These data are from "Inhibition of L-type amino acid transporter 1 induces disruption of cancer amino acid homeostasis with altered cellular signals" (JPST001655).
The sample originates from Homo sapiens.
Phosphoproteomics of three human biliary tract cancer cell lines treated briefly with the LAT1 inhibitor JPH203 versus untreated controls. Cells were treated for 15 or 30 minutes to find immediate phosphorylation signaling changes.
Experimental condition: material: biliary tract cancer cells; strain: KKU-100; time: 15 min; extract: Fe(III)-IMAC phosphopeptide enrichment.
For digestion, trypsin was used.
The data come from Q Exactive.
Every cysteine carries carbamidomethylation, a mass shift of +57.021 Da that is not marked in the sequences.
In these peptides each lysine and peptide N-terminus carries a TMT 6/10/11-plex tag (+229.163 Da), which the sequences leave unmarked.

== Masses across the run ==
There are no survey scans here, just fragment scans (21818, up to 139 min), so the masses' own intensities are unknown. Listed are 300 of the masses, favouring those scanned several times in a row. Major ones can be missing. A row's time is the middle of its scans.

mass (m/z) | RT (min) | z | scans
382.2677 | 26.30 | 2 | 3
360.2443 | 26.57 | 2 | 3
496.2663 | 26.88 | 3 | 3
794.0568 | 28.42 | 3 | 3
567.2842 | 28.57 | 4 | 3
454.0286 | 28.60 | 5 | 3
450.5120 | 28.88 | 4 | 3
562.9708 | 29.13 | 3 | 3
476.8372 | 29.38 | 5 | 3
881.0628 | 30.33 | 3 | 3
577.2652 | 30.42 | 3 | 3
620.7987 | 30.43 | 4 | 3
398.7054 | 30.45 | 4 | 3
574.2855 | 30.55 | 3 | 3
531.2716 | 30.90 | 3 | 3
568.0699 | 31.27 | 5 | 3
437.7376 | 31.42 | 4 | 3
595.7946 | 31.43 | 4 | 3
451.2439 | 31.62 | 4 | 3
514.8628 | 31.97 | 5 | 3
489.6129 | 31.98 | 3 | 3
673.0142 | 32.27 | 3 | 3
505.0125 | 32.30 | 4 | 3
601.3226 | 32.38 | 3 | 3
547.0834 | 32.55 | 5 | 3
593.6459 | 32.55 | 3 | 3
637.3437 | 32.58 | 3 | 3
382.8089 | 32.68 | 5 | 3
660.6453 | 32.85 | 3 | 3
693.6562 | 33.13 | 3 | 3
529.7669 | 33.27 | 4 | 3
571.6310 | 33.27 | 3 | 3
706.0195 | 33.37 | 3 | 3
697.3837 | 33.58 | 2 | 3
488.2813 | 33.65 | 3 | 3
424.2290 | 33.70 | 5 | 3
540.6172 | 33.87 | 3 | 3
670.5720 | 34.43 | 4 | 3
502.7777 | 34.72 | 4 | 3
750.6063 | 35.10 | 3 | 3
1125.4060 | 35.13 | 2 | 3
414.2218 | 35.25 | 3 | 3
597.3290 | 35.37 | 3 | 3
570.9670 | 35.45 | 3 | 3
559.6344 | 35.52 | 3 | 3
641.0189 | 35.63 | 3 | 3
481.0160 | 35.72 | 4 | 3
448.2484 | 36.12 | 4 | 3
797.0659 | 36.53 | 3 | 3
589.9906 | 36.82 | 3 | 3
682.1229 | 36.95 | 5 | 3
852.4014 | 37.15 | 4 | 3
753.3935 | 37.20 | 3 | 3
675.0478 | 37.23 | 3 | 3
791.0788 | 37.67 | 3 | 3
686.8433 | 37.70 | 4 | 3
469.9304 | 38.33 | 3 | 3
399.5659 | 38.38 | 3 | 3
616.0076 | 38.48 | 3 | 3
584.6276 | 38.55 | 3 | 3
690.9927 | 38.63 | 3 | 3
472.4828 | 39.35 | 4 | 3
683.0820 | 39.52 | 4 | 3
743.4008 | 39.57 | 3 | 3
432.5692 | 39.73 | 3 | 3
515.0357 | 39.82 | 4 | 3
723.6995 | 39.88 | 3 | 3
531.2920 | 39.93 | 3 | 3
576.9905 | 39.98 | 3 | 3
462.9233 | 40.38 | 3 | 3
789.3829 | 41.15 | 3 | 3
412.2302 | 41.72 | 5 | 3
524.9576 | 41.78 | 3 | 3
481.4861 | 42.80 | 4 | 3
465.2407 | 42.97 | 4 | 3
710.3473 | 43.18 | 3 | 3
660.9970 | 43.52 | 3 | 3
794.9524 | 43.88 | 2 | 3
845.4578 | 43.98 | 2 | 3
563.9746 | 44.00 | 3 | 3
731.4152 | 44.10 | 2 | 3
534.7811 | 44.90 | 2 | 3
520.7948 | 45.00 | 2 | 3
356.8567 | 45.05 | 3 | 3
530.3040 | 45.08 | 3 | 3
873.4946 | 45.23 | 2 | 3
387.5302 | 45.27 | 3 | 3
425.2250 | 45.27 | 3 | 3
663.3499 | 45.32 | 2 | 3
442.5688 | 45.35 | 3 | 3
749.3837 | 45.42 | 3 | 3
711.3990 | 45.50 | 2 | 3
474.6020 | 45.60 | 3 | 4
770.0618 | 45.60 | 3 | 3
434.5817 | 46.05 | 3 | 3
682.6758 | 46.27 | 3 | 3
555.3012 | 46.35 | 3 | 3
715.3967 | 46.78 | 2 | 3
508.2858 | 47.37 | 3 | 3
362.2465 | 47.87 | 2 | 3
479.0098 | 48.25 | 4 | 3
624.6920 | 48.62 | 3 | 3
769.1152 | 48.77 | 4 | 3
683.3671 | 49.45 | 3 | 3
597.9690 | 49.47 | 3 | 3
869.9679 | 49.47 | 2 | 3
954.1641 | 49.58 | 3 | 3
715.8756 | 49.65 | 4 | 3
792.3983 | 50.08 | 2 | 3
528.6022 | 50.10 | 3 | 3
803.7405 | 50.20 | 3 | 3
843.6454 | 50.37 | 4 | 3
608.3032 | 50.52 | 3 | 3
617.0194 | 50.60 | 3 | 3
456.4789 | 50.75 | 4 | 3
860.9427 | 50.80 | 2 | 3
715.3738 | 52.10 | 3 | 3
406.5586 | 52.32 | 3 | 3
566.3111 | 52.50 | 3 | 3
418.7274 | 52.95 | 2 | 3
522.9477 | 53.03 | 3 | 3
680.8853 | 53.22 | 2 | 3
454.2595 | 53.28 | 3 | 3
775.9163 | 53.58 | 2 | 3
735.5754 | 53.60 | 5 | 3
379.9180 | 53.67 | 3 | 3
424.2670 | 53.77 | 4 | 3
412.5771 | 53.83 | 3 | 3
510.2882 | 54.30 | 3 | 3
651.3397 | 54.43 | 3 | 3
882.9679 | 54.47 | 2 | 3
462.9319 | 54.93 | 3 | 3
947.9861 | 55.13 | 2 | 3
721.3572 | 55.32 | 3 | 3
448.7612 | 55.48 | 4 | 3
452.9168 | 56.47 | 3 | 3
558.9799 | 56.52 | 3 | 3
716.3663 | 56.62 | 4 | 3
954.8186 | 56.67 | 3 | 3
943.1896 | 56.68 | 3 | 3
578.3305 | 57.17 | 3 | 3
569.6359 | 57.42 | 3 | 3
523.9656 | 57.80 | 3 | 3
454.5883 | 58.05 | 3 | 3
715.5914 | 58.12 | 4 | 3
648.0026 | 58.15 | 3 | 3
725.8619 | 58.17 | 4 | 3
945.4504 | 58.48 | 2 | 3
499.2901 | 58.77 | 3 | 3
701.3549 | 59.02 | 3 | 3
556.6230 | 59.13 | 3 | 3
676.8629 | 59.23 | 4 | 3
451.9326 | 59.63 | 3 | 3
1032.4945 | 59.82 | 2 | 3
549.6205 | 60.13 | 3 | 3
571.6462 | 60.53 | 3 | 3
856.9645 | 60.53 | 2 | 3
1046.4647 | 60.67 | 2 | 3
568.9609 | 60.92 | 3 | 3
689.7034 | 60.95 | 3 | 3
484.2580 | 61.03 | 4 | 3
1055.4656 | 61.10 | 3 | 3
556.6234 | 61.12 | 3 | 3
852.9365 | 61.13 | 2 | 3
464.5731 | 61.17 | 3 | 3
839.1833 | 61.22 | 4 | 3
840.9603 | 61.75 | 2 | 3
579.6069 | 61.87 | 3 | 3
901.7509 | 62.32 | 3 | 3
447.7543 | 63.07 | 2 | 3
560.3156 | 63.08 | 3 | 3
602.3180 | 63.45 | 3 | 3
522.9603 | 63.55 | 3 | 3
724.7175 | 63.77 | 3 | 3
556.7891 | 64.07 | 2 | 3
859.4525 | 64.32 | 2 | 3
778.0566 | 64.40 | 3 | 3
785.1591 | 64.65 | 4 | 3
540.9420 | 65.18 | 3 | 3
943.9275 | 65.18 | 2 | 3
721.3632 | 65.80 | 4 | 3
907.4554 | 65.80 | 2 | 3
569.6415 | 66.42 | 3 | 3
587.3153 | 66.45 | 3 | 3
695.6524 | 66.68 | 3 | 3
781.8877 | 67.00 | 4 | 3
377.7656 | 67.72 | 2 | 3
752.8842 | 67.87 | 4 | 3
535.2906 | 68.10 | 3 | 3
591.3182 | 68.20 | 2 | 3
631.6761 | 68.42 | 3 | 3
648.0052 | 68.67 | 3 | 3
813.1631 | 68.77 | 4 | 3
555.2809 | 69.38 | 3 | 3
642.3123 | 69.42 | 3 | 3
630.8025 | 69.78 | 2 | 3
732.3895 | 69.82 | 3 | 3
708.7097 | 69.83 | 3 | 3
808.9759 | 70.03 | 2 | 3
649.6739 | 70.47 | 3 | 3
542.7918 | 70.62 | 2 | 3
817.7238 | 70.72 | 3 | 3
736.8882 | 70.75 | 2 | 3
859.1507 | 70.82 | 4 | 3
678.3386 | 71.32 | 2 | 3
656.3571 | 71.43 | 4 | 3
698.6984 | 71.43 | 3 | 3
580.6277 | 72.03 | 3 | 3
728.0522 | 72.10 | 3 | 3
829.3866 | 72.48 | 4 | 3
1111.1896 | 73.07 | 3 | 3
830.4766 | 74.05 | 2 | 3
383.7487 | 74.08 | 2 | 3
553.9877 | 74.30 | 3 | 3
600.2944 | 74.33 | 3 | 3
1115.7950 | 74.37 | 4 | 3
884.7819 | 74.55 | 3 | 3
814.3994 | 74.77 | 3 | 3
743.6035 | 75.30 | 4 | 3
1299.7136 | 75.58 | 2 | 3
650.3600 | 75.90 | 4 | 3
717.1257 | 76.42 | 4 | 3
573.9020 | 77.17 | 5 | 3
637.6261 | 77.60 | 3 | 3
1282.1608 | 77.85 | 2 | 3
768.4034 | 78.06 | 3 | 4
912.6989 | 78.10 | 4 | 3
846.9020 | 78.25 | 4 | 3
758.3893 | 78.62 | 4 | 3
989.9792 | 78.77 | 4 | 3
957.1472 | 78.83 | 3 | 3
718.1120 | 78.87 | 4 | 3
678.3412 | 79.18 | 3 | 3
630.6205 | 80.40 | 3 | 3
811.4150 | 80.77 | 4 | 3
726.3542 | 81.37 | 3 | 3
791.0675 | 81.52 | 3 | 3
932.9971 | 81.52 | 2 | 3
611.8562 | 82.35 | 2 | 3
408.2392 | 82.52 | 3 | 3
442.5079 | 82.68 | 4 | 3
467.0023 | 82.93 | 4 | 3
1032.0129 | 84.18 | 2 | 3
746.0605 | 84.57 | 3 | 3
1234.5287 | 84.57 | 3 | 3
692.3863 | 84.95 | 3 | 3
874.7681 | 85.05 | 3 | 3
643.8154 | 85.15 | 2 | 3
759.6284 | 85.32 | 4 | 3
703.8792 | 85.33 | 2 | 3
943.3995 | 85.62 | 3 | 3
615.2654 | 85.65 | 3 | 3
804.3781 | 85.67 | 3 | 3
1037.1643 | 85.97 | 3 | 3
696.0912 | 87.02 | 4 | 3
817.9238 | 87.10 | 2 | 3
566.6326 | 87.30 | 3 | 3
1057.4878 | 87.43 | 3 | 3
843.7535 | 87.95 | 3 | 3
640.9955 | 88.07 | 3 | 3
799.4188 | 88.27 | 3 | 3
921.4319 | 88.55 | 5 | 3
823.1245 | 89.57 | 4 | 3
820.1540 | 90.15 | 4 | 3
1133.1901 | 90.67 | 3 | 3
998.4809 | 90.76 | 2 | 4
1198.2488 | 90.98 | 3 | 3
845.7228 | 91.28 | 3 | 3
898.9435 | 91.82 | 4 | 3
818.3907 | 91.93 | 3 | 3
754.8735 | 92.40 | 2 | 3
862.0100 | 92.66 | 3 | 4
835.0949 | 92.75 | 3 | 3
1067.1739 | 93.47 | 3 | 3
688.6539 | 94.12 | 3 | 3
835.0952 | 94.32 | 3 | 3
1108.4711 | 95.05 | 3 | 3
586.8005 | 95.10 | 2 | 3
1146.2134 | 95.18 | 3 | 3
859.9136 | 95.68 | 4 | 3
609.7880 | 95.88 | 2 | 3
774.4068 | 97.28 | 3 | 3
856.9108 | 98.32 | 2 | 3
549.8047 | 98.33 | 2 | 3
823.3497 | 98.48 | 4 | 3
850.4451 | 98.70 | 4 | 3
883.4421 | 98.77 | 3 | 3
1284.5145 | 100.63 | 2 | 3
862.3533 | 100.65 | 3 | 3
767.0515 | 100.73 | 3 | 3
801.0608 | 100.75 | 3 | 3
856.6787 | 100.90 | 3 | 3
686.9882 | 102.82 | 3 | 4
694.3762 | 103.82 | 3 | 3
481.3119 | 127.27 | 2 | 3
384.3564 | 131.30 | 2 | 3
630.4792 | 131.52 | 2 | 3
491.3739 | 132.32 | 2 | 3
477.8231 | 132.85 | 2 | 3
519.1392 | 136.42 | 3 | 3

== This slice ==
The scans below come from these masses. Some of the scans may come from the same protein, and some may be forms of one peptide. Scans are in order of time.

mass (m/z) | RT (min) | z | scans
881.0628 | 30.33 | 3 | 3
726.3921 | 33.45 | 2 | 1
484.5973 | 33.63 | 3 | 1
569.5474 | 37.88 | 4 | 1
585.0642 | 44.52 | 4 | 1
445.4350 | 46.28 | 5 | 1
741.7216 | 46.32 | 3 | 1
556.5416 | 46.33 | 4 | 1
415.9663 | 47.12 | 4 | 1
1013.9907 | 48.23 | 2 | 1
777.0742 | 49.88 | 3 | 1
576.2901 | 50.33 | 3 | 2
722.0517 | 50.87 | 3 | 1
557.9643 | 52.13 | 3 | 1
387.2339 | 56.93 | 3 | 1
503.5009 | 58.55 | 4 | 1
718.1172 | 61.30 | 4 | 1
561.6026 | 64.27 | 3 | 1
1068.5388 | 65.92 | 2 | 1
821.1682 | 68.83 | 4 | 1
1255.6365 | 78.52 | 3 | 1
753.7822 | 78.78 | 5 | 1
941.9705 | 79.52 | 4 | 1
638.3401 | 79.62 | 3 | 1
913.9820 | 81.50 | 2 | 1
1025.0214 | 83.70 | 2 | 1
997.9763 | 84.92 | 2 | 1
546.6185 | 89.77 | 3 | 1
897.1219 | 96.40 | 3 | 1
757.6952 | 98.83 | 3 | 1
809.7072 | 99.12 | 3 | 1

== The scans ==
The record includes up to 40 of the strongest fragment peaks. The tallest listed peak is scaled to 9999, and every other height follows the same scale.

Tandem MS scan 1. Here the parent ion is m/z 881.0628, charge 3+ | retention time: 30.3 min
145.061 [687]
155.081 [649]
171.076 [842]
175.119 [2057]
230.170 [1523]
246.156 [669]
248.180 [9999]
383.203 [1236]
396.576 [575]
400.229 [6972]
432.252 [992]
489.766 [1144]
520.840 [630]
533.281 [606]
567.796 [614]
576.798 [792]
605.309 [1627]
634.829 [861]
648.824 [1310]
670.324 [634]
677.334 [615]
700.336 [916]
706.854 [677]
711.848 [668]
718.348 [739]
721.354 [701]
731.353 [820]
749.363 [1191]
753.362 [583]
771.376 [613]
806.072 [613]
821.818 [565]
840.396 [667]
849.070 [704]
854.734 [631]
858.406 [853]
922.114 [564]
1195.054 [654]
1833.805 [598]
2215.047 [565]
Fragment annotation: none
Proposed sequence: no reliable match

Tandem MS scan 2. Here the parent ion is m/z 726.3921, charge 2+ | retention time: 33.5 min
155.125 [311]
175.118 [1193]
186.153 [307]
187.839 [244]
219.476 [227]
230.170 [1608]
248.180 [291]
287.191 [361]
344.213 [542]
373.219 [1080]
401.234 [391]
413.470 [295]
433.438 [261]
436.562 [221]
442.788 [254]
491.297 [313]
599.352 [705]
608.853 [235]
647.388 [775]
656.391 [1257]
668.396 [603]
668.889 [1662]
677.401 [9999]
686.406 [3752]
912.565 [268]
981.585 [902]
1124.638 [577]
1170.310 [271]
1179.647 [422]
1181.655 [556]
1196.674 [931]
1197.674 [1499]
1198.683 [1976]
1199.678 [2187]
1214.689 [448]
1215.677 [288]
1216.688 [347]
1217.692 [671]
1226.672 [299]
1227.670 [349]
Fragment annotation:
ion	m/z
y1	175.118
y3	373.219
b1	287.191
b2	344.213
b3	401.234
b6	912.565
b7-H3PO4	981.585
b7-H3PO4++	491.297
precursor-H3PO4++	677.401
tag ion	230.170
Proposed sequence: GGGPGKS(+79.97)PTR
Conf.: 99%

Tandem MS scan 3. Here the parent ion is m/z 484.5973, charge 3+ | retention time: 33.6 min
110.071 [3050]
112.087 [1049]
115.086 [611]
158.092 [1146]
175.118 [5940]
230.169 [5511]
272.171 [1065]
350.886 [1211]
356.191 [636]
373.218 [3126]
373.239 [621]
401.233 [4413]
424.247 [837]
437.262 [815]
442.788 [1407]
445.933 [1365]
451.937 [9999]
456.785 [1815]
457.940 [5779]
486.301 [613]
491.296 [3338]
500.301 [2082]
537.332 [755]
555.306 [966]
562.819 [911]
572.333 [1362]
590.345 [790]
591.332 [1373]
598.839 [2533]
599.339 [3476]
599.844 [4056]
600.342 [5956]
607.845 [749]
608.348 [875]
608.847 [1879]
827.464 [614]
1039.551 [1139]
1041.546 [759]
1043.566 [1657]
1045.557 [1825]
Same neutral mass as scan 2, at another charge and at about the same time. The peaks in common include scan 2's b3, y1 and y3.
Fragment annotation:
ion	m/z
y1	175.118
y3	373.218
b3	401.233
b5	555.306
b6++	456.785
y1-NH3	158.092
y3-NH3	356.191
b7-H3PO4++	491.296
b9-H3PO4++	590.345
a3	373.239
precursor-H3PO4+++	451.937
imm(R-NH3)	112.087
tag ion	230.169
Proposed sequence: GGGPGKS(+79.97)PTR
Conf.: 99%

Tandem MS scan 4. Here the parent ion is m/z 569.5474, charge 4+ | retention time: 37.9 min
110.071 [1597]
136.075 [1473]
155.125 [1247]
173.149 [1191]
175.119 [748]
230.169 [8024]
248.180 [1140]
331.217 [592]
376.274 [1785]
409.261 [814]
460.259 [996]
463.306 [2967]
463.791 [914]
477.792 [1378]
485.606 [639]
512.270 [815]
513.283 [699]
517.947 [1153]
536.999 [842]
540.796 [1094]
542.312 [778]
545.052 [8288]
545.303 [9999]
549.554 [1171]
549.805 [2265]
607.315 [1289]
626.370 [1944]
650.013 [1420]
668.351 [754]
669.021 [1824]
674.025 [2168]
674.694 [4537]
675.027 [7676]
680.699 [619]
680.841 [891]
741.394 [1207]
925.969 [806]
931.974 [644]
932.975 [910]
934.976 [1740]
Fragment annotation:
ion	m/z
y1	376.274
y2	463.306
y3	626.370
y4	741.394
y6++	513.283
b1	331.217
b2	460.259
b3++	409.261
b4++	477.792
b5++	542.312
b7-H2O++	680.841
precursor-H3PO4++++	545.052
imm(H)	110.071
imm(Y)	136.075
tag ion	230.169
precursor-H3PO4++++ iso1	545.303
Proposed sequence: TEKHES(+79.97)QRDYSK
Conf.: 99%

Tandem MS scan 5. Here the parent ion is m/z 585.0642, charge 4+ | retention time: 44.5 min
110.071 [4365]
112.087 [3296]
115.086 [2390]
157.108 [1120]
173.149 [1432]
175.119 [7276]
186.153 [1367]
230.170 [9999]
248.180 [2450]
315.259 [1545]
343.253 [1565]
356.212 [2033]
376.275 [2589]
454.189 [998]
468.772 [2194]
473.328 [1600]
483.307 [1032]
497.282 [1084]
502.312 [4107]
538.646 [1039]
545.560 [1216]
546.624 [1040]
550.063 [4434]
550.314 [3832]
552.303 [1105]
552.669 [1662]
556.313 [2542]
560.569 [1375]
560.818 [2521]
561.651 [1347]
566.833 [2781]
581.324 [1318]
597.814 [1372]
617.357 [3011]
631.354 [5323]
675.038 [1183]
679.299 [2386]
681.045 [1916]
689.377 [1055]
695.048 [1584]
Fragment annotation:
ion	m/z
y1	376.275
y2	473.328
y7++	483.307
b2	454.189
b5	679.299
b2-H3PO4	356.212
b5-H3PO4	581.324
imm(R-NH3)	112.087
tag ion	230.170
Proposed sequence: GS(+79.97)PAGPPPSQGQPAARPPK via the M+2 peak
Conf.: 85%
Other possibilities: other (confidence 15%)

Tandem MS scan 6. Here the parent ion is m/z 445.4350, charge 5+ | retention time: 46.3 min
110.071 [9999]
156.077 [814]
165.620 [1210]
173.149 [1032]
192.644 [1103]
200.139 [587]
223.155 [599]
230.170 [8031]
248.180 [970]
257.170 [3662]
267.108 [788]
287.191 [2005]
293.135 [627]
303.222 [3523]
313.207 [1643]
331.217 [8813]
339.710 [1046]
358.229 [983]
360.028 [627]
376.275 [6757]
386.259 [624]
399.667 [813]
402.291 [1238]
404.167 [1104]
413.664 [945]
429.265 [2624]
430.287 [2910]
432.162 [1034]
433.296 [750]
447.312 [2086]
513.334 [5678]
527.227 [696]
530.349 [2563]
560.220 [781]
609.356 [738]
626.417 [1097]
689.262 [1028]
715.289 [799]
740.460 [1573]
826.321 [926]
Fragment annotation:
ion	m/z
y1	376.275
y2	513.334
y2++	257.170
y3	626.417
y4	740.460
b1	331.217
b2	430.287
a1	303.222
a2	402.291
a3	530.349
internal EH	267.108
imm(H)	110.071
tag ion	230.170
Proposed sequence: TVQGS(+79.97)GHQEHINIHK
Conf.: 90%

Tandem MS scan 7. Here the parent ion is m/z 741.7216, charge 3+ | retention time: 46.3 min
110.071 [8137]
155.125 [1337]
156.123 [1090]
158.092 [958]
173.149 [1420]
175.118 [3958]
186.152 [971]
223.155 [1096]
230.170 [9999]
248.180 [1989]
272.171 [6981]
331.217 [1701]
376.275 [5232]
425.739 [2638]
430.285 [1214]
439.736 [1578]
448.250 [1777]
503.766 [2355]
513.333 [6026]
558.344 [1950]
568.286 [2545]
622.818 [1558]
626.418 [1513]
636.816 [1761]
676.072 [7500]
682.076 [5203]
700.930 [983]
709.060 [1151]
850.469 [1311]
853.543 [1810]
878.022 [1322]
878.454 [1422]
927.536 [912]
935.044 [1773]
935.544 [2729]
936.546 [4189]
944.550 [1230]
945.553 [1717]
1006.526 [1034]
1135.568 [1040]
The same neutral mass as scan 6, in a different charge state and at about the same time. Shared peaks include that scan's b1, b2, y1, y2 and y3.
Fragment annotation:
ion	m/z
y1	376.275
y2	513.333
y3	626.418
y5	853.543
b1	331.217
b2	430.285
b3	558.344
b7-H3PO4++	439.736
b8-H3PO4	1006.526
b8-H3PO4++	503.766
b9-H3PO4	1135.568
b9-H3PO4++	568.286
b10-H3PO4++	636.816
precursor-H3PO4+++	709.060
imm(H)	110.071
tag ion	230.170
Proposed sequence: TVQGS(+79.97)GHQEHINIHK
Conf.: 99%

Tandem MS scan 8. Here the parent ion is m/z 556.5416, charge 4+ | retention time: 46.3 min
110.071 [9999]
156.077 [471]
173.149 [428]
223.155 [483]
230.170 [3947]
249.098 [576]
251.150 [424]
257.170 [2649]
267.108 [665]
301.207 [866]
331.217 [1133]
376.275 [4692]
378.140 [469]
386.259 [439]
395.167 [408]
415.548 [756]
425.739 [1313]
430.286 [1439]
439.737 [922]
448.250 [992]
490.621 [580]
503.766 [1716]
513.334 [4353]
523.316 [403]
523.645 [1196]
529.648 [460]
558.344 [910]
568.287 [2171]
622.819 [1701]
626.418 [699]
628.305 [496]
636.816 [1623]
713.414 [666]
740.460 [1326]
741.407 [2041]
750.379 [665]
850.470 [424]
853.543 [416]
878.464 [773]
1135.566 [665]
Same neutral mass as scan 6, at another charge and at about the same time. Shared peaks include scan 6's b1, b2, y1, y2, y2++, y3 and y4.
Fragment annotation:
ion	m/z
y1	376.275
y2	513.334
y2++	257.170
y3	626.418
y4	740.460
y5	853.543
b1	331.217
b2	430.286
b3	558.344
b6-H3PO4	741.407
b7-H3PO4	878.464
b7-H3PO4++	439.737
b8-H3PO4++	503.766
b9-H3PO4	1135.566
b9-H3PO4++	568.287
b10-H3PO4++	636.816
b12-H3PO4++	750.379
internal HI-CO	223.155
internal EH-H2O	249.098
internal HI	251.150
internal EH	267.108
internal HQE	395.167
imm(H)	110.071
tag ion	230.170
Proposed sequence: TVQGS(+79.97)GHQEHINIHK
Conf.: 99%

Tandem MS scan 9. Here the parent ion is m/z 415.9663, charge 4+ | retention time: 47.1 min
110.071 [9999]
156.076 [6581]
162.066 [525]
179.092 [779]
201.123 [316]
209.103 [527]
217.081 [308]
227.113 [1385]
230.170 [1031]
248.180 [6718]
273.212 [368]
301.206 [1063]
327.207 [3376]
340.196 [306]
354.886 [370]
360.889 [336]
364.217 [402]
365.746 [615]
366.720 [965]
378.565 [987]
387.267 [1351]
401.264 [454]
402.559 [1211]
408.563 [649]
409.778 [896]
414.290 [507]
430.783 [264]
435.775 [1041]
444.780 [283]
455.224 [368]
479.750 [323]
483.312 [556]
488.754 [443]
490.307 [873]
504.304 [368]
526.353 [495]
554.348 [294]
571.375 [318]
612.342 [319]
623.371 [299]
Fragment annotation: none
Proposed sequence: unknown

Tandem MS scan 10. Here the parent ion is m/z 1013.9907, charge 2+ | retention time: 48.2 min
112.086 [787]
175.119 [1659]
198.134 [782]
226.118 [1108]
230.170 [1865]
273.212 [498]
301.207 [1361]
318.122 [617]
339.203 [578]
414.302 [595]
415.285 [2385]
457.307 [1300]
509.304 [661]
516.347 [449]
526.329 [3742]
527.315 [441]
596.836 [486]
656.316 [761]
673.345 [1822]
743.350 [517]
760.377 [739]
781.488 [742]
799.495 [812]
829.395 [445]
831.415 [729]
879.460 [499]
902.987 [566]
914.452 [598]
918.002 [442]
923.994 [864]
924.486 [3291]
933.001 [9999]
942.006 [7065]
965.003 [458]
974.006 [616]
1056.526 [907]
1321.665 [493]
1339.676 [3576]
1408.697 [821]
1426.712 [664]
Fragment annotation:
ion	m/z
y1	175.119
y5	673.345
y6	760.377
y7	831.415
b1	301.207
b2	457.307
y2-NH3	318.122
y5-NH3	656.316
y6-NH3	743.350
y8-CH4SO	914.452
y10-CH4SO	1056.526
y13-CH4SO	1339.676
b3-H3PO4	526.329
a1	273.212
precursor-H3PO4++	965.003
internal PQL	339.203
imm(R-NH3)	112.086
tag ion	230.170
Proposed sequence: ARS(+79.97)PSVAAM(+15.99)ASPQLCR
Conf.: 65%
Other possibilities: ARSPS(+79.97)VAAM(+15.99)ASPQLCR (confidence 25%)
The peaks do not settle the modification site.

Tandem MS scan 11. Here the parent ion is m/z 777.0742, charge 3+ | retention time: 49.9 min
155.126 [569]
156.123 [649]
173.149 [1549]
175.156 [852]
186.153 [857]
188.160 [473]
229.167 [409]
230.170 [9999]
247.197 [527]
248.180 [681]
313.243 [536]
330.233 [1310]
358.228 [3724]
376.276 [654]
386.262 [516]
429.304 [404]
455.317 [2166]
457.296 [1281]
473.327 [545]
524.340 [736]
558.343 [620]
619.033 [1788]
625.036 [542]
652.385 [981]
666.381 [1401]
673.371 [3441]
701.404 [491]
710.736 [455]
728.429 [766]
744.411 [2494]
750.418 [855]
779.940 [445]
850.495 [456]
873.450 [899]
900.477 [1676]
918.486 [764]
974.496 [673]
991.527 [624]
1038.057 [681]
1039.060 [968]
Fragment annotation:
ion	m/z
b1	358.228
b2	457.296
b3	558.343
b4	673.371
b5	744.411
b6	873.450
b7	974.496
b8++	666.381
y6-H3PO4	900.477
y10-H3PO4++	779.940
a1	330.233
a2	429.304
tag ion	230.170
Proposed sequence: QVTDAETKPKS(+79.97)PCT
Conf.: 90%
Other possibilities: QVTDAETKPKSPCT(+79.97) (confidence 5%)
The peaks do not settle the modification site.

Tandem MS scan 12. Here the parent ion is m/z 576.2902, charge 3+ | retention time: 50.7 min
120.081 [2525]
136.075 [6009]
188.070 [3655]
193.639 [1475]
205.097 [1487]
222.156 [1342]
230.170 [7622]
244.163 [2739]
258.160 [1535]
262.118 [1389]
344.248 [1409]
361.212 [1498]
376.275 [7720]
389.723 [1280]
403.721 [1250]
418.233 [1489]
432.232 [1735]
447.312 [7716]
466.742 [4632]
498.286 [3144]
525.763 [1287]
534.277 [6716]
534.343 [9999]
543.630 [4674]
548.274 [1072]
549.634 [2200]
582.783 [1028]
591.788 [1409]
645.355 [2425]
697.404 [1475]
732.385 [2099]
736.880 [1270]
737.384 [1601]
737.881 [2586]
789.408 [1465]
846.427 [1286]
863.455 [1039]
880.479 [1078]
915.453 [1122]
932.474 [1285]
Fragment annotation:
ion	m/z
y1	376.275
y2	447.312
y3	534.343
y4	697.404
b1++	193.639
b2++	258.160
b5++	403.721
b6	863.455
b6++	432.232
b2-NH3	498.286
b3-NH3	645.355
b4-NH3	732.385
b5-NH3	789.408
b6-NH3	846.427
b7-H3PO4	932.474
b7-H3PO4++	466.742
b8-H3PO4++	548.274
b9-H3PO4++	591.788
precursor-H3PO4+++	543.630
imm(F)	120.081
imm(Y)	136.075
tag ion	230.170
Proposed sequence: REFSGGS(+79.97)YSAK
Conf.: 99%

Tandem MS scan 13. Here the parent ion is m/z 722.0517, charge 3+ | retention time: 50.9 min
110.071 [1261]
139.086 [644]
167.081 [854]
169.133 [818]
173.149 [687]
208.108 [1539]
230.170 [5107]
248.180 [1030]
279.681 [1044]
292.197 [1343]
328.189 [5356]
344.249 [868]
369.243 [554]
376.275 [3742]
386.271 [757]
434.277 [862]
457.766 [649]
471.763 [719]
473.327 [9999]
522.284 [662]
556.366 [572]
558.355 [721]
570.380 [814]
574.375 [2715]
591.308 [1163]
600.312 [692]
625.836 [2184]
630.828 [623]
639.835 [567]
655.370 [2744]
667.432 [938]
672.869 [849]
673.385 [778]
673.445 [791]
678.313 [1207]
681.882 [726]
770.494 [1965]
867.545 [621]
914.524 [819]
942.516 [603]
Fragment annotation:
ion	m/z
y1	376.275
y2	473.327
y3	574.375
y4	673.445
y5	770.494
y6	867.545
y6++	434.277
b1	386.271
b4	655.370
b4++	328.189
y3-H2O	556.366
b10-H3PO4++	600.312
tag ion	230.170
Proposed sequence: RPGN(+0.98)S(+79.97)TVTSSPPVTPK
Conf.: 90%

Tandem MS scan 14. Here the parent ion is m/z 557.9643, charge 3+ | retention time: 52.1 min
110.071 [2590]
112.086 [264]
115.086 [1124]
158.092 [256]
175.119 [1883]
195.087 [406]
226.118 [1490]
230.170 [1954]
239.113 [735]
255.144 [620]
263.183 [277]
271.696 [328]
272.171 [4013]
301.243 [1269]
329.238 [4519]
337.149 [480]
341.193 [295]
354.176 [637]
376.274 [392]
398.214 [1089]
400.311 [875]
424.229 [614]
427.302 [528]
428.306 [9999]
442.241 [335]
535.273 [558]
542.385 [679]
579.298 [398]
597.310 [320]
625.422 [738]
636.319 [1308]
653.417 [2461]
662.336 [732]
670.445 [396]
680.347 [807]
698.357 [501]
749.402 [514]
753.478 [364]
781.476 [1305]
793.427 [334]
Fragment annotation:
ion	m/z
y1	175.119
y2	272.171
b1	329.238
b2	428.306
b4	653.417
b5	781.476
y1-NH3	158.092
y2-NH3	255.144
y3-H3PO4	341.193
y4-H3PO4	442.241
y5-H3PO4	579.298
y6-H3PO4	680.347
y7-H3PO4	793.427
a1	301.243
a2	400.311
a4	625.422
a5	753.478
internal PQ	226.118
internal TH	239.113
internal PQQ	354.176
imm(H)	110.071
imm(R-NH3)	112.086
tag ion	230.170
Proposed sequence: VVPQQITHTS(+79.97)PR
Conf.: 90%
Other possibilities: VVPQQIT(+79.97)HTSPR (confidence 5%)
The peaks do not settle the modification site.

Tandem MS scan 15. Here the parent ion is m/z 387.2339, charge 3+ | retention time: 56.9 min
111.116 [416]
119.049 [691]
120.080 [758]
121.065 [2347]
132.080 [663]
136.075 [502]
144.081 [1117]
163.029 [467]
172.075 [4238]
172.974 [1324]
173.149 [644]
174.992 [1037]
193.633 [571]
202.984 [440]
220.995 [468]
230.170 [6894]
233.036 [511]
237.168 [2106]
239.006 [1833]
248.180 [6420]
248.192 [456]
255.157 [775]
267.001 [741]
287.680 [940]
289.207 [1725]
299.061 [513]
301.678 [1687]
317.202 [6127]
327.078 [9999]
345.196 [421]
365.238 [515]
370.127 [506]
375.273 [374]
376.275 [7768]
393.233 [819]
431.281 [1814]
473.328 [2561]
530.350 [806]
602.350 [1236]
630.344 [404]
Fragment annotation: none
Proposed sequence: unknown

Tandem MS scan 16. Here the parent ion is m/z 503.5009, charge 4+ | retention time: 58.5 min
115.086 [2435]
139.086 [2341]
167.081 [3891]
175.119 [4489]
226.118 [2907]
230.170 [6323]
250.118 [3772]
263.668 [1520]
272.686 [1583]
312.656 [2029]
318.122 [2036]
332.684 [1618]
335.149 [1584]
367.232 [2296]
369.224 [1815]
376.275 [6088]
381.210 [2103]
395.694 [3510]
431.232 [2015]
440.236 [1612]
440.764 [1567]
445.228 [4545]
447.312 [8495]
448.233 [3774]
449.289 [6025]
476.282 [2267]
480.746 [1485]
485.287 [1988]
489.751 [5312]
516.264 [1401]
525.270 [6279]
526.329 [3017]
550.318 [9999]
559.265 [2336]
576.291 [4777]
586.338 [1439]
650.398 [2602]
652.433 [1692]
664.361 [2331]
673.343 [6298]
Fragment annotation:
ion	m/z
y1	175.119
y2	335.149
y3	448.233
y4	576.291
y5	673.343
b3++	312.656
b7++	489.751
b8++	525.270
y2-NH3	318.122
y4-NH3	559.265
b3-H3PO4	526.329
b3-H3PO4++	263.668
b5-H2O++	395.694
b6-H2O++	445.228
b7-H3PO4++	440.764
b7-H2O++	480.746
b8-H3PO4++	476.282
b8-H2O++	516.264
internal PQ	226.118
tag ion	230.170
Proposed sequence: ARS(+79.97)PSVAAMASPQLCR
Conf.: 98%

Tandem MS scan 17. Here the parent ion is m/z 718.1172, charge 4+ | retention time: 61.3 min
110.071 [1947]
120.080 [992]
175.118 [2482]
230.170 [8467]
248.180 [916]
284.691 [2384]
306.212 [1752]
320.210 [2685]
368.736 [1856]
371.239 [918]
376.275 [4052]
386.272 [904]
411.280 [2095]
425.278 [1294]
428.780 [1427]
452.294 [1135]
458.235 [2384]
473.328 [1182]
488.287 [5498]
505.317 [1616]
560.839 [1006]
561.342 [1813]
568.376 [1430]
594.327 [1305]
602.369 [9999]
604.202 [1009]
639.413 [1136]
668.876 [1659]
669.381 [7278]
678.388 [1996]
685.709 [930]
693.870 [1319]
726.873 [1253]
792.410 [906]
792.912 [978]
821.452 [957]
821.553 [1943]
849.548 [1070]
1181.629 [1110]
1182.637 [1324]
Fragment annotation:
ion	m/z
y1	175.118
y3	371.239
y5++	428.780
b4++	488.287
b6++	594.327
y12-H3PO4++	792.410
tag ion	230.170
y12-H3PO4++ iso1	792.912
Proposed sequence: KLCDPDGLS(+79.97)DEEDQKPVR via the M+1 peak
Conf.: 80%
Other possibilities: other (confidence 20%)

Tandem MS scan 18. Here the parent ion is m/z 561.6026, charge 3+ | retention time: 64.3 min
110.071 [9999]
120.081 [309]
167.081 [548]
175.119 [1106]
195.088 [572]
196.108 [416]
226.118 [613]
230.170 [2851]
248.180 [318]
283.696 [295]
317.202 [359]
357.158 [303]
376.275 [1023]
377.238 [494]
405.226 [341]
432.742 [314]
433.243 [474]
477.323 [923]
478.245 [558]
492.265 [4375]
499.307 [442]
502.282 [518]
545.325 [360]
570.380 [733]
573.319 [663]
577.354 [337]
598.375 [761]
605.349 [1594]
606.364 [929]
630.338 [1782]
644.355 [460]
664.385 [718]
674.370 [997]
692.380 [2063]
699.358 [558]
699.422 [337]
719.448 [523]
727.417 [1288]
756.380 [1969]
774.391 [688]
Fragment annotation:
ion	m/z
y1	175.119
y3	405.226
y5	630.338
b1	377.238
b2	492.265
b3	605.349
b4	692.380
y6-H3PO4	699.358
y7-H3PO4	756.380
b4-H2O	674.370
b7-H3PO4++	478.245
a3	577.354
a4	664.385
internal HG	195.088
internal PQ	226.118
internal PQM	357.158
imm(H)	110.071
imm(F)	120.081
tag ion	230.170
Proposed sequence: FDLSHGS(+79.97)PQMVR
Conf.: 99%

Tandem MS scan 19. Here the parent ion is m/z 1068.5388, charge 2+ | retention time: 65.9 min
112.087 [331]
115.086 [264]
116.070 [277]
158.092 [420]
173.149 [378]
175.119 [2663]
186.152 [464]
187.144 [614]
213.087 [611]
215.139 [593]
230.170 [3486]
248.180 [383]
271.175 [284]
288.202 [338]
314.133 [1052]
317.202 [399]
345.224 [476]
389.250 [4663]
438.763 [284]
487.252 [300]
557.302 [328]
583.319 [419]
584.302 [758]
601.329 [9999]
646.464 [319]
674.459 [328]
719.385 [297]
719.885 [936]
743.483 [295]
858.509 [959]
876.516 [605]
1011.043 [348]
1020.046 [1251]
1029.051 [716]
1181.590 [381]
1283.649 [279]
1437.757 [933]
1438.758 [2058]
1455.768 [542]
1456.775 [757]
Fragment annotation:
ion	m/z
y1	175.119
y2	288.202
y3	389.250
y5	601.329
b1	317.202
b2	674.459
b4	876.516
y1-NH3	158.092
y2-NH3	271.175
y4-NH3	487.252
y5-H2O	583.319
y5-NH3	584.302
b3-H2O	743.483
b4-H2O	858.509
b9-H3PO4	1437.757
b9-H3PO4++	719.385
a2	646.464
internal TL-CO	187.144
internal DP	213.087
internal TL	215.139
internal PDT	314.133
imm(R-NH3)	112.087
tag ion	230.170
Proposed sequence: SKSDS(+79.97)YTLDPDTLR
Conf.: 65%
Other possibilities: SKSDSYT(+79.97)LDPDTLR (confidence 30%)
The peaks do not settle the modification site.

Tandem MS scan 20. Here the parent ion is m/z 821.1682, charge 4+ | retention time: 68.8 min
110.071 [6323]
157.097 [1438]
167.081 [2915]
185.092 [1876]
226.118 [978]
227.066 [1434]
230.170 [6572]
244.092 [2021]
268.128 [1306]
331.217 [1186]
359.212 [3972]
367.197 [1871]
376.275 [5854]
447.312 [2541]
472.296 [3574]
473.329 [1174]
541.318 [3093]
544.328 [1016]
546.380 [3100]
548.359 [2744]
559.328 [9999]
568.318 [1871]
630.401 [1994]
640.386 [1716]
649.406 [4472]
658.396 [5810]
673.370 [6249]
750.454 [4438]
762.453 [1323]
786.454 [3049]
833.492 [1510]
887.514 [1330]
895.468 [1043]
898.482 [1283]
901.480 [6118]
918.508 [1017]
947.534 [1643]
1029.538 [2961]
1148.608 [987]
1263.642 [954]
Fragment annotation:
ion	m/z
y1	376.275
y2	447.312
y3	548.359
y4	649.406
y5	750.454
y6	887.514
y9	1148.608
b1	359.212
b2	472.296
b3	559.328
b4	658.396
b5	786.454
b6	901.480
b7	1029.538
y22-H3PO4++	1263.642
b3-H2O	541.318
b4-H2O	640.386
a1	331.217
a4	630.401
internal PS-CO	157.097
internal PS-H2O	167.081
internal PS	185.092
internal QP	226.118
internal QD	244.092
imm(H)	110.071
tag ion	230.170
Proposed sequence: ELSVQDQPSLS(+79.97)PTSLQNSSSHTTTAK
Conf.: 50%
Other possibilities: ELSVQDQPS(+79.97)LSPTSLQNSSSHTTTAK (confidence 15%); ELSVQDQPSLSPTS(+79.97)LQNSSSHTTTAK (confidence 10%); ELSVQDQPSLSPT(+79.97)SLQNSSSHTTTAK (confidence 5%); other (confidence 20%)
The peaks do not settle the modification site.

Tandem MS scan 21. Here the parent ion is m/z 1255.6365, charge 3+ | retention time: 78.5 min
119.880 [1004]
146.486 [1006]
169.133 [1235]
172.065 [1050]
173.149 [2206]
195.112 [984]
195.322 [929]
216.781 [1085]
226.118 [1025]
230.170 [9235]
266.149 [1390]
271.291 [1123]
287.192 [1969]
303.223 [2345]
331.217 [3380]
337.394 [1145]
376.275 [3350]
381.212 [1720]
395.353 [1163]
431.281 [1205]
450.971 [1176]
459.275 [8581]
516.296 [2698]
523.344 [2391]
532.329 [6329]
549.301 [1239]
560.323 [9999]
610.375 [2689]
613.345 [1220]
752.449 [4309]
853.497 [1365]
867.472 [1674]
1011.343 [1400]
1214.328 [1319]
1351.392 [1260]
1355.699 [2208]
Fragment annotation:
ion	m/z
y1	376.275
y2	523.344
y3	610.375
y5	752.449
y6	867.472
y10	1355.699
b1	331.217
b2	459.275
b3	560.323
b6	853.497
a1	303.223
a2	431.281
a3	532.329
internal PP	195.112
internal PQ	226.118
internal PAP	266.149
tag ion	230.170
Proposed sequence: TQTPPVS(+79.97)PAPQPTEERLPSSPVYEDAASFK
Conf.: 60%
Other possibilities: TQTPPVSPAPQPTEERLPSS(+79.97)PVYEDAASFK (confidence 25%); other (confidence 15%)
The peaks do not settle the modification site.

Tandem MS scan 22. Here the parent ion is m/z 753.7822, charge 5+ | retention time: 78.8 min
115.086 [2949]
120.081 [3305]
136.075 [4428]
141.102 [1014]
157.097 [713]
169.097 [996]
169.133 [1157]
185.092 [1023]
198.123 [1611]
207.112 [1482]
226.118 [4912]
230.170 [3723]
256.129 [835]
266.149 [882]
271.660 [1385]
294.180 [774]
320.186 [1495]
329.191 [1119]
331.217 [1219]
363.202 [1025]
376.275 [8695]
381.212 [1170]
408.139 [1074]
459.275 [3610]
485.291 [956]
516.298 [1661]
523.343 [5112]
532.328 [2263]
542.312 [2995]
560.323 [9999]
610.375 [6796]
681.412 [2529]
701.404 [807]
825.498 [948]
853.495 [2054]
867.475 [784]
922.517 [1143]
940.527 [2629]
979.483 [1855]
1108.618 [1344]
Fragment annotation:
ion	m/z
y1	376.275
y2	523.343
y3	610.375
y4	681.412
y6	867.475
b1	331.217
b2	459.275
b3	560.323
b6	853.495
b7	940.527
b9	1108.618
y7-NH3	979.483
b3-H2O	542.312
b7-H2O	922.517
a3	532.328
a6	825.498
internal PA-CO	141.102
internal SP-CO	157.097
internal PA	169.097
internal SP	185.092
internal PQ-CO	198.123
internal PQ	226.118
internal SPA	256.129
internal PAP	266.149
internal PPV	294.180
internal PPVS	381.212
internal YED	408.139
imm(F)	120.081
imm(Y)	136.075
tag ion	230.170
Proposed sequence: TQTPPVSPAPQPTEERLPSS(+79.97)PVYEDAASFK
Conf.: 55%
Other possibilities: TQTPPVSPAPQPTEERLPS(+79.97)SPVYEDAASFK (confidence 15%); TQTPPVSPAPQPTEERLPSSPVY(+79.97)EDAASFK (confidence 10%); TQTPPVSPAPQPT(+79.97)EERLPSSPVYEDAASFK (confidence 10%)
The peaks do not settle the modification site.

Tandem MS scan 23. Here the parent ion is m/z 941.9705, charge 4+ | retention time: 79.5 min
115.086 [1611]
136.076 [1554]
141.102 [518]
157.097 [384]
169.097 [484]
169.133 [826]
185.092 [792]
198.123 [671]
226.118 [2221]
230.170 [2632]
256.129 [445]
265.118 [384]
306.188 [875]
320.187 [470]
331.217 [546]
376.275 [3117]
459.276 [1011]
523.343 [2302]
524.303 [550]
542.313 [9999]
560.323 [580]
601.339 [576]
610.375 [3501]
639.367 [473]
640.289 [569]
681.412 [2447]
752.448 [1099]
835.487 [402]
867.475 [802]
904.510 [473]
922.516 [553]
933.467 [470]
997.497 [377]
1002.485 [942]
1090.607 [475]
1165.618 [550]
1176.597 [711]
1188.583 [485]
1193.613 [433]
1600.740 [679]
Fragment annotation:
ion	m/z
y1	376.275
y2	523.343
y3	610.375
y4	681.412
y5	752.448
y6	867.475
y19++	1176.597
b1	331.217
b2	459.276
b3	640.289
b6	933.467
b9	1188.583
b3-H3PO4	542.313
b4-H3PO4	639.367
b6-H3PO4	835.487
b7-H3PO4	922.516
b7-H2O	1002.485
b9-H3PO4	1090.607
internal PA-CO	141.102
internal SP-CO	157.097
internal PA	169.097
internal SP	185.092
internal PQ-CO	198.123
internal PQ	226.118
internal SPA	256.129
imm(Y)	136.076
tag ion	230.170
Proposed sequence: TQT(+79.97)PPVSPAPQPTEERLPSSPVYEDAASFK
Conf.: 90%

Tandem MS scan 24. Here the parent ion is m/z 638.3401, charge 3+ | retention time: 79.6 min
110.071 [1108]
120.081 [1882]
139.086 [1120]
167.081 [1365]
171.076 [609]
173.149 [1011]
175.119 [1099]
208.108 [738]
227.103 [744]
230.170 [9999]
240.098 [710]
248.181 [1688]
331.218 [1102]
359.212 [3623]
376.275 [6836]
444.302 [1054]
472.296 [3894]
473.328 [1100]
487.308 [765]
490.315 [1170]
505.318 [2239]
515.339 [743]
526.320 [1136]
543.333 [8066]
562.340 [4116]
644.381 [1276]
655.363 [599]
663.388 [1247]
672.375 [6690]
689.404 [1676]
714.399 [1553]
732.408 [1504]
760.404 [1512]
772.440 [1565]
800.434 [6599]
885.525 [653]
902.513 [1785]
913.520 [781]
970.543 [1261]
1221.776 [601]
Fragment annotation:
ion	m/z
y1	376.275
y2	505.318
y3	562.340
y4	663.388
b1	359.212
b2	472.296
b3	543.333
b4	672.375
b5	800.434
b6	913.520
b7	970.543
y2-H2O	487.308
y5-H3PO4	732.408
y7-H3PO4	902.513
a1	331.218
a2	444.302
a3	515.339
a4	644.381
a5	772.440
a6	885.525
tag ion	230.170
Proposed sequence: ELAEQLGLS(+79.97)TGEK
Conf.: 98%

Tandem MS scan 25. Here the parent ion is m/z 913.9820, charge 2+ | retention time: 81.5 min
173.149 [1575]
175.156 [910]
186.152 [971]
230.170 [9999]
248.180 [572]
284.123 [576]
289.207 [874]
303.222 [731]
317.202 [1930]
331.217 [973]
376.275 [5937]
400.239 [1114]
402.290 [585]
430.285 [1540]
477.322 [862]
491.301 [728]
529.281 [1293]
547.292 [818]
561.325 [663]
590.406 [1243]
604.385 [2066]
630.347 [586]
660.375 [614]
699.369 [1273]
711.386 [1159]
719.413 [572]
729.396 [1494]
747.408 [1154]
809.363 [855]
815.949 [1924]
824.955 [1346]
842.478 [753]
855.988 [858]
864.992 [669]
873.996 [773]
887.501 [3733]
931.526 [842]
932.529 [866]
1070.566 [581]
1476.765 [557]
Fragment annotation:
ion	m/z
y1	376.275
y2	491.301
y3	604.385
y4	719.413
y6	887.501
b1	331.217
b3	547.292
b4	660.375
b2-H2O	400.239
b3-H2O	529.281
b5-H3PO4	729.396
b5-H2O	809.363
b6-H3PO4	842.478
a1	303.222
precursor-H3PO4++	864.992
internal PAD	284.123
tag ion	230.170
Proposed sequence: TSEIS(+79.97)IPADLDK
Conf.: 95%

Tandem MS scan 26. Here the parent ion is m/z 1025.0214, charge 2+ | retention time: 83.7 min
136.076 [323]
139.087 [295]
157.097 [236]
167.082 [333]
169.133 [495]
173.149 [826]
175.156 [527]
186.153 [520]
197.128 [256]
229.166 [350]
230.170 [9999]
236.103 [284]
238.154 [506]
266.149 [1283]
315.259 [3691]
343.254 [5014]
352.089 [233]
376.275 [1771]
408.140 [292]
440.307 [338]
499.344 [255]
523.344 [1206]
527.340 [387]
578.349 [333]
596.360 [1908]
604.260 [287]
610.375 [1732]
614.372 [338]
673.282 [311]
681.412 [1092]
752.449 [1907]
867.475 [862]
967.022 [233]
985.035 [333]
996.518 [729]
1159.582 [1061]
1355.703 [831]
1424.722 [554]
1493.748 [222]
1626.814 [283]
Compared with scan 23, the neutral mass is about 1715.82 Da lighter. Recurring here: scan 23's y1, y2, y3, y4, y5 and y6.
Fragment annotation:
ion	m/z
y1	376.275
y2	523.344
y3	610.375
y4	681.412
y5	752.449
y6	867.475
y7	996.518
y8	1159.582
y10	1355.703
b1	343.254
b2	440.307
b3	527.340
y11-H3PO4	1424.722
b4-H3PO4	596.360
a1	315.259
a3	499.344
internal PV-CO	169.133
internal PV	197.128
internal PSS(+79.97)	352.089
internal YED	408.140
internal PVYED	604.260
imm(Y)	136.076
tag ion	230.170
Proposed sequence: LPSS(+79.97)PVYEDAASFK
Conf.: 99%

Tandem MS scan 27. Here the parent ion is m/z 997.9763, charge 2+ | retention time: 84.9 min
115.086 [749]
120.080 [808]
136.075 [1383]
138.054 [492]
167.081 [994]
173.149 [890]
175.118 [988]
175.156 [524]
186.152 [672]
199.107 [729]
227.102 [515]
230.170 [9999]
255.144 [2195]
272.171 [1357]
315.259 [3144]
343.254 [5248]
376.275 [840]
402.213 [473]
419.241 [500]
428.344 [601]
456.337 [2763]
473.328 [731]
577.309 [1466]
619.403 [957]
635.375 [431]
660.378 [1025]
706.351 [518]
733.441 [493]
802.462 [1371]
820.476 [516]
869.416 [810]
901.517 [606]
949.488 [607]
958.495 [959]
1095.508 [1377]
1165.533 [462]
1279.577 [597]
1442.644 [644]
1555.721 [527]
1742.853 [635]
Fragment annotation:
ion	m/z
y1	175.118
y2	272.171
y3	419.241
y5	577.309
y6	706.351
y7	869.416
y9	1095.508
b1	343.254
b2	456.337
b3	619.403
b4	733.441
y2-NH3	255.144
y3-NH3	402.213
b5-H3PO4	802.462
a1	315.259
a2	428.344
internal PE-CO	199.107
internal PE	227.102
imm(F)	120.080
imm(Y)	136.075
tag ion	230.170
Proposed sequence: LLYNS(+79.97)PEYEASFPR
Conf.: 99%

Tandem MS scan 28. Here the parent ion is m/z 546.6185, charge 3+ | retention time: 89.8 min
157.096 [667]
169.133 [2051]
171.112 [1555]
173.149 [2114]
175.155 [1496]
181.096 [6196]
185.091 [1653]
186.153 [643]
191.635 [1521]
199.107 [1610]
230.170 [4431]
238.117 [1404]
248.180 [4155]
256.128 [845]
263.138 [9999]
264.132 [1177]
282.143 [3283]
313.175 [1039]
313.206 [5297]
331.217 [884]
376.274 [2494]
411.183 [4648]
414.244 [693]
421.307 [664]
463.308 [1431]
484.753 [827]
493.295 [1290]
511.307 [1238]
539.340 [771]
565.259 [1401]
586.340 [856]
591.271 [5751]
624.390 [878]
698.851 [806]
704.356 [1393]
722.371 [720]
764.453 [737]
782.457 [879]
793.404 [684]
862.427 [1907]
Fragment annotation: none
Proposed sequence: no reliable match

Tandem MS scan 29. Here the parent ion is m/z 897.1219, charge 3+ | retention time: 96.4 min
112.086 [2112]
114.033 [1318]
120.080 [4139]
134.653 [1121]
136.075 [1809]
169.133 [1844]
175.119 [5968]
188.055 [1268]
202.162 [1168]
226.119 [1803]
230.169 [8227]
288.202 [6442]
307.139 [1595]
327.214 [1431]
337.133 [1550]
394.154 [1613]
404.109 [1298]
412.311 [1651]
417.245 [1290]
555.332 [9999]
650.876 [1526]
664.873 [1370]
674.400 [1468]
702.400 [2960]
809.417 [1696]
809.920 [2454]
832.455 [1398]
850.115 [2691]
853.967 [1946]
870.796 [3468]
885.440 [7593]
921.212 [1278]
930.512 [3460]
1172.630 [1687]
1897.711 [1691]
Fragment annotation:
ion	m/z
y1	175.119
y2	288.202
y3	417.245
y7	885.440
b3	555.332
b4	702.400
b6	930.512
b8	1172.630
b9++	664.873
b13-H3PO4++	853.967
a2	412.311
internal PQ	226.119
imm(R-NH3)	112.086
imm(F)	120.080
tag ion	230.169
Proposed sequence: PLDFLDLERPPTT(+79.97)PQNEEIR
Conf.: 80%
Other possibilities: PLDFLDLERPPT(+79.97)TPQNEEIR (confidence 10%)
The peaks do not settle the modification site.

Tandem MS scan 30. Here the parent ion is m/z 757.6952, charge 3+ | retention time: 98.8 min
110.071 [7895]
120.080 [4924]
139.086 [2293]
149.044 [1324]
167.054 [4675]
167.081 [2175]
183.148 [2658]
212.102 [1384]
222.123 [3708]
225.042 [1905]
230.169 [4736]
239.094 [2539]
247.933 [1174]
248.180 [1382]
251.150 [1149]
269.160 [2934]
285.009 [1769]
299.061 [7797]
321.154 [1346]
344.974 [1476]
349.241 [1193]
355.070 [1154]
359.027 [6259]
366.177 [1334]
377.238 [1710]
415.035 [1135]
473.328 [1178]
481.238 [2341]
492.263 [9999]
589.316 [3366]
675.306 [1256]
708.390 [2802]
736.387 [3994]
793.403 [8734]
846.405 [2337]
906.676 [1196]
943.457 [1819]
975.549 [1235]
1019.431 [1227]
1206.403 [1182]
Fragment annotation:
ion	m/z
y2	269.160
y4	481.238
y8	846.405
y9	943.457
b1	377.238
b2	492.263
b3	589.316
b4	736.387
b5	793.403
y2-H2O	251.150
y3-H2O	366.177
y6-NH3	675.306
a1	349.241
a4	708.390
internal PN	212.102
imm(H)	110.071
imm(F)	120.080
tag ion	230.169
Proposed sequence: FDPFGPIGTS(+79.97)PPGPNPDHL
Conf.: 80%
Other possibilities: FDPFGPIGT(+79.97)SPPGPNPDHL (confidence 20%)
The peaks do not settle the modification site.

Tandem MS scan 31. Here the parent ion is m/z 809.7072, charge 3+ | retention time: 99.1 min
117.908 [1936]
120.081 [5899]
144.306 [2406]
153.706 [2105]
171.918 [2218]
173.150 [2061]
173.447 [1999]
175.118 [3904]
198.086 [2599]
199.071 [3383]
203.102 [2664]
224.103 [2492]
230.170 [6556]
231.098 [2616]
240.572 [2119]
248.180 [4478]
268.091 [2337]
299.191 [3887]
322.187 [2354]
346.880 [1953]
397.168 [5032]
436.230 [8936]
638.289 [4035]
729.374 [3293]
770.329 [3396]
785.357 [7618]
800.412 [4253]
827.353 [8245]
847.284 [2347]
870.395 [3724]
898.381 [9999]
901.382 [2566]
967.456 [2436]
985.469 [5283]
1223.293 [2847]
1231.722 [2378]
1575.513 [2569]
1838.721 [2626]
Fragment annotation:
ion	m/z
y1	175.118
y2	322.187
y3	436.230
y5	638.289
y6	785.357
y8	985.469
y17++	967.456
b1	397.168
b4	770.329
b5	827.353
b5-H3PO4	729.374
b6-H3PO4	800.412
internal TE-CO	203.102
internal TE	231.098
imm(F)	120.081
tag ion	230.170
Proposed sequence: S(+79.97)PFEGAVTESQSLFSDNFR
Conf.: 99%

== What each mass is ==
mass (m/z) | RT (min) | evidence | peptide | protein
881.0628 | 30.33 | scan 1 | unknown | -
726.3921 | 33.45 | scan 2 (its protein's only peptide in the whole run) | GGGPGKS(+79.97)PTR | MZT2B (rests on one peptide)
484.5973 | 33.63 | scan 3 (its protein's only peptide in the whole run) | GGGPGKS(+79.97)PTR | MZT2B (rests on one peptide)
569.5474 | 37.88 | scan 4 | TEKHES(+79.97)QRDYSK | CTTN
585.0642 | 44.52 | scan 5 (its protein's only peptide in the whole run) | GS(+79.97)PAGPPPSQGQPAARPPK via the M+2 peak | CRAMP1 (rests on one peptide)
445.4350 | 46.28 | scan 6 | TVQGS(+79.97)GHQEHINIHK | CTTN
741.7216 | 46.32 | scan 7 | TVQGS(+79.97)GHQEHINIHK | CTTN
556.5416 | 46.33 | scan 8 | TVQGS(+79.97)GHQEHINIHK | CTTN
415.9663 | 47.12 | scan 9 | unknown | -
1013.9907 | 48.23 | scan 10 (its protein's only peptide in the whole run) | ARS(+79.97)PSVAAM(+15.99)ASPQLCR (site uncertain) | MPST (rests on one peptide)
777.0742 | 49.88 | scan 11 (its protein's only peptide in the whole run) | QVTDAETKPKS(+79.97)PCT (site uncertain) | BUB3 (rests on one peptide)
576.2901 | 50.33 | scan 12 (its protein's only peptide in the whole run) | REFSGGS(+79.97)YSAK | CDC42BPA (rests on one peptide)
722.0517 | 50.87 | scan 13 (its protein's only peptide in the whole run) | RPGN(+0.98)S(+79.97)TVTSSPPVTPK | TICRR (rests on one peptide)
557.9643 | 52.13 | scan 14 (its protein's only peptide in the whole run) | VVPQQITHTS(+79.97)PR (site uncertain) | SAP130 (rests on one peptide)
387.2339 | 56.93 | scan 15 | unknown | -
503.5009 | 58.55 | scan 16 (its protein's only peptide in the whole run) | ARS(+79.97)PSVAAMASPQLCR | MPST (rests on one peptide)
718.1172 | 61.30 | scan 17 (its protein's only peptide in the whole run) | KLCDPDGLS(+79.97)DEEDQKPVR via the M+1 peak (uncertain) | CRAMP1, if the peptide is right (rests on one peptide)
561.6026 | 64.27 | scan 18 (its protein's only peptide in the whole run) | FDLSHGS(+79.97)PQMVR | KSR1 (rests on one peptide)
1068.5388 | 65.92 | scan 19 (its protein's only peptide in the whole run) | SKSDS(+79.97)YTLDPDTLR (site uncertain) | MYCBP2 (rests on one peptide)
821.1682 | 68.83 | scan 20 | ELSVQDQPSLS(+79.97)PTSLQNSSSHTTTAK (site uncertain) | CNOT4
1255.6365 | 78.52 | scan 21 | TQTPPVS(+79.97)PAPQPTEERLPSSPVYEDAASFK (uncertain) | CTTN, if the peptide is right
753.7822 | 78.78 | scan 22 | TQTPPVSPAPQPTEERLPSS(+79.97)PVYEDAASFK (site uncertain) | CTTN
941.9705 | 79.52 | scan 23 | TQT(+79.97)PPVSPAPQPTEERLPSSPVYEDAASFK | CTTN
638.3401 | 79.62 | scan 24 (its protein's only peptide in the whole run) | ELAEQLGLS(+79.97)TGEK | EIF3G (rests on one peptide)
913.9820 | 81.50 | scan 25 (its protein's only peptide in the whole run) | TSEIS(+79.97)IPADLDK | UTRN (rests on one peptide)
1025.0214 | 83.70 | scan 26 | LPSS(+79.97)PVYEDAASFK | CTTN
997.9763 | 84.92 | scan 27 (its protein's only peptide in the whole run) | LLYNS(+79.97)PEYEASFPR | TICRR (rests on one peptide)
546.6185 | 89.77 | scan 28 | unknown | -
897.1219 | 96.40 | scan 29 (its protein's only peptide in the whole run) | PLDFLDLERPPTT(+79.97)PQNEEIR (site uncertain) | MFF (rests on one peptide)
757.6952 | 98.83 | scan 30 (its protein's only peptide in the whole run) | FDPFGPIGTS(+79.97)PPGPNPDHL (site uncertain) | PSMF1 (rests on one peptide)
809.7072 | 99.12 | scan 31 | S(+79.97)PFEGAVTESQSLFSDNFR | CNOT4

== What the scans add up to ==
- Scans 4, 6, 7, 8, 22, 23 and 26: 4 peptides of Src substrate cortactin (CTTN, Q14247). These scans cover residues 43-57, 182-193 and 399-428 of its 550 residues. Scan 21 may belong here too.
- Scans 13 and 27: 2 peptides of Treslin (TICRR, Q7Z2Z1). These scans cover residues 288-301 and 1294-1309 of its 1910 residues.
- Scans 20 and 31: 2 peptides of CCR4-NOT transcription complex subunit 4 (CNOT4, O95628). These scans cover residues 324-342 and 422-447 of its 575 residues.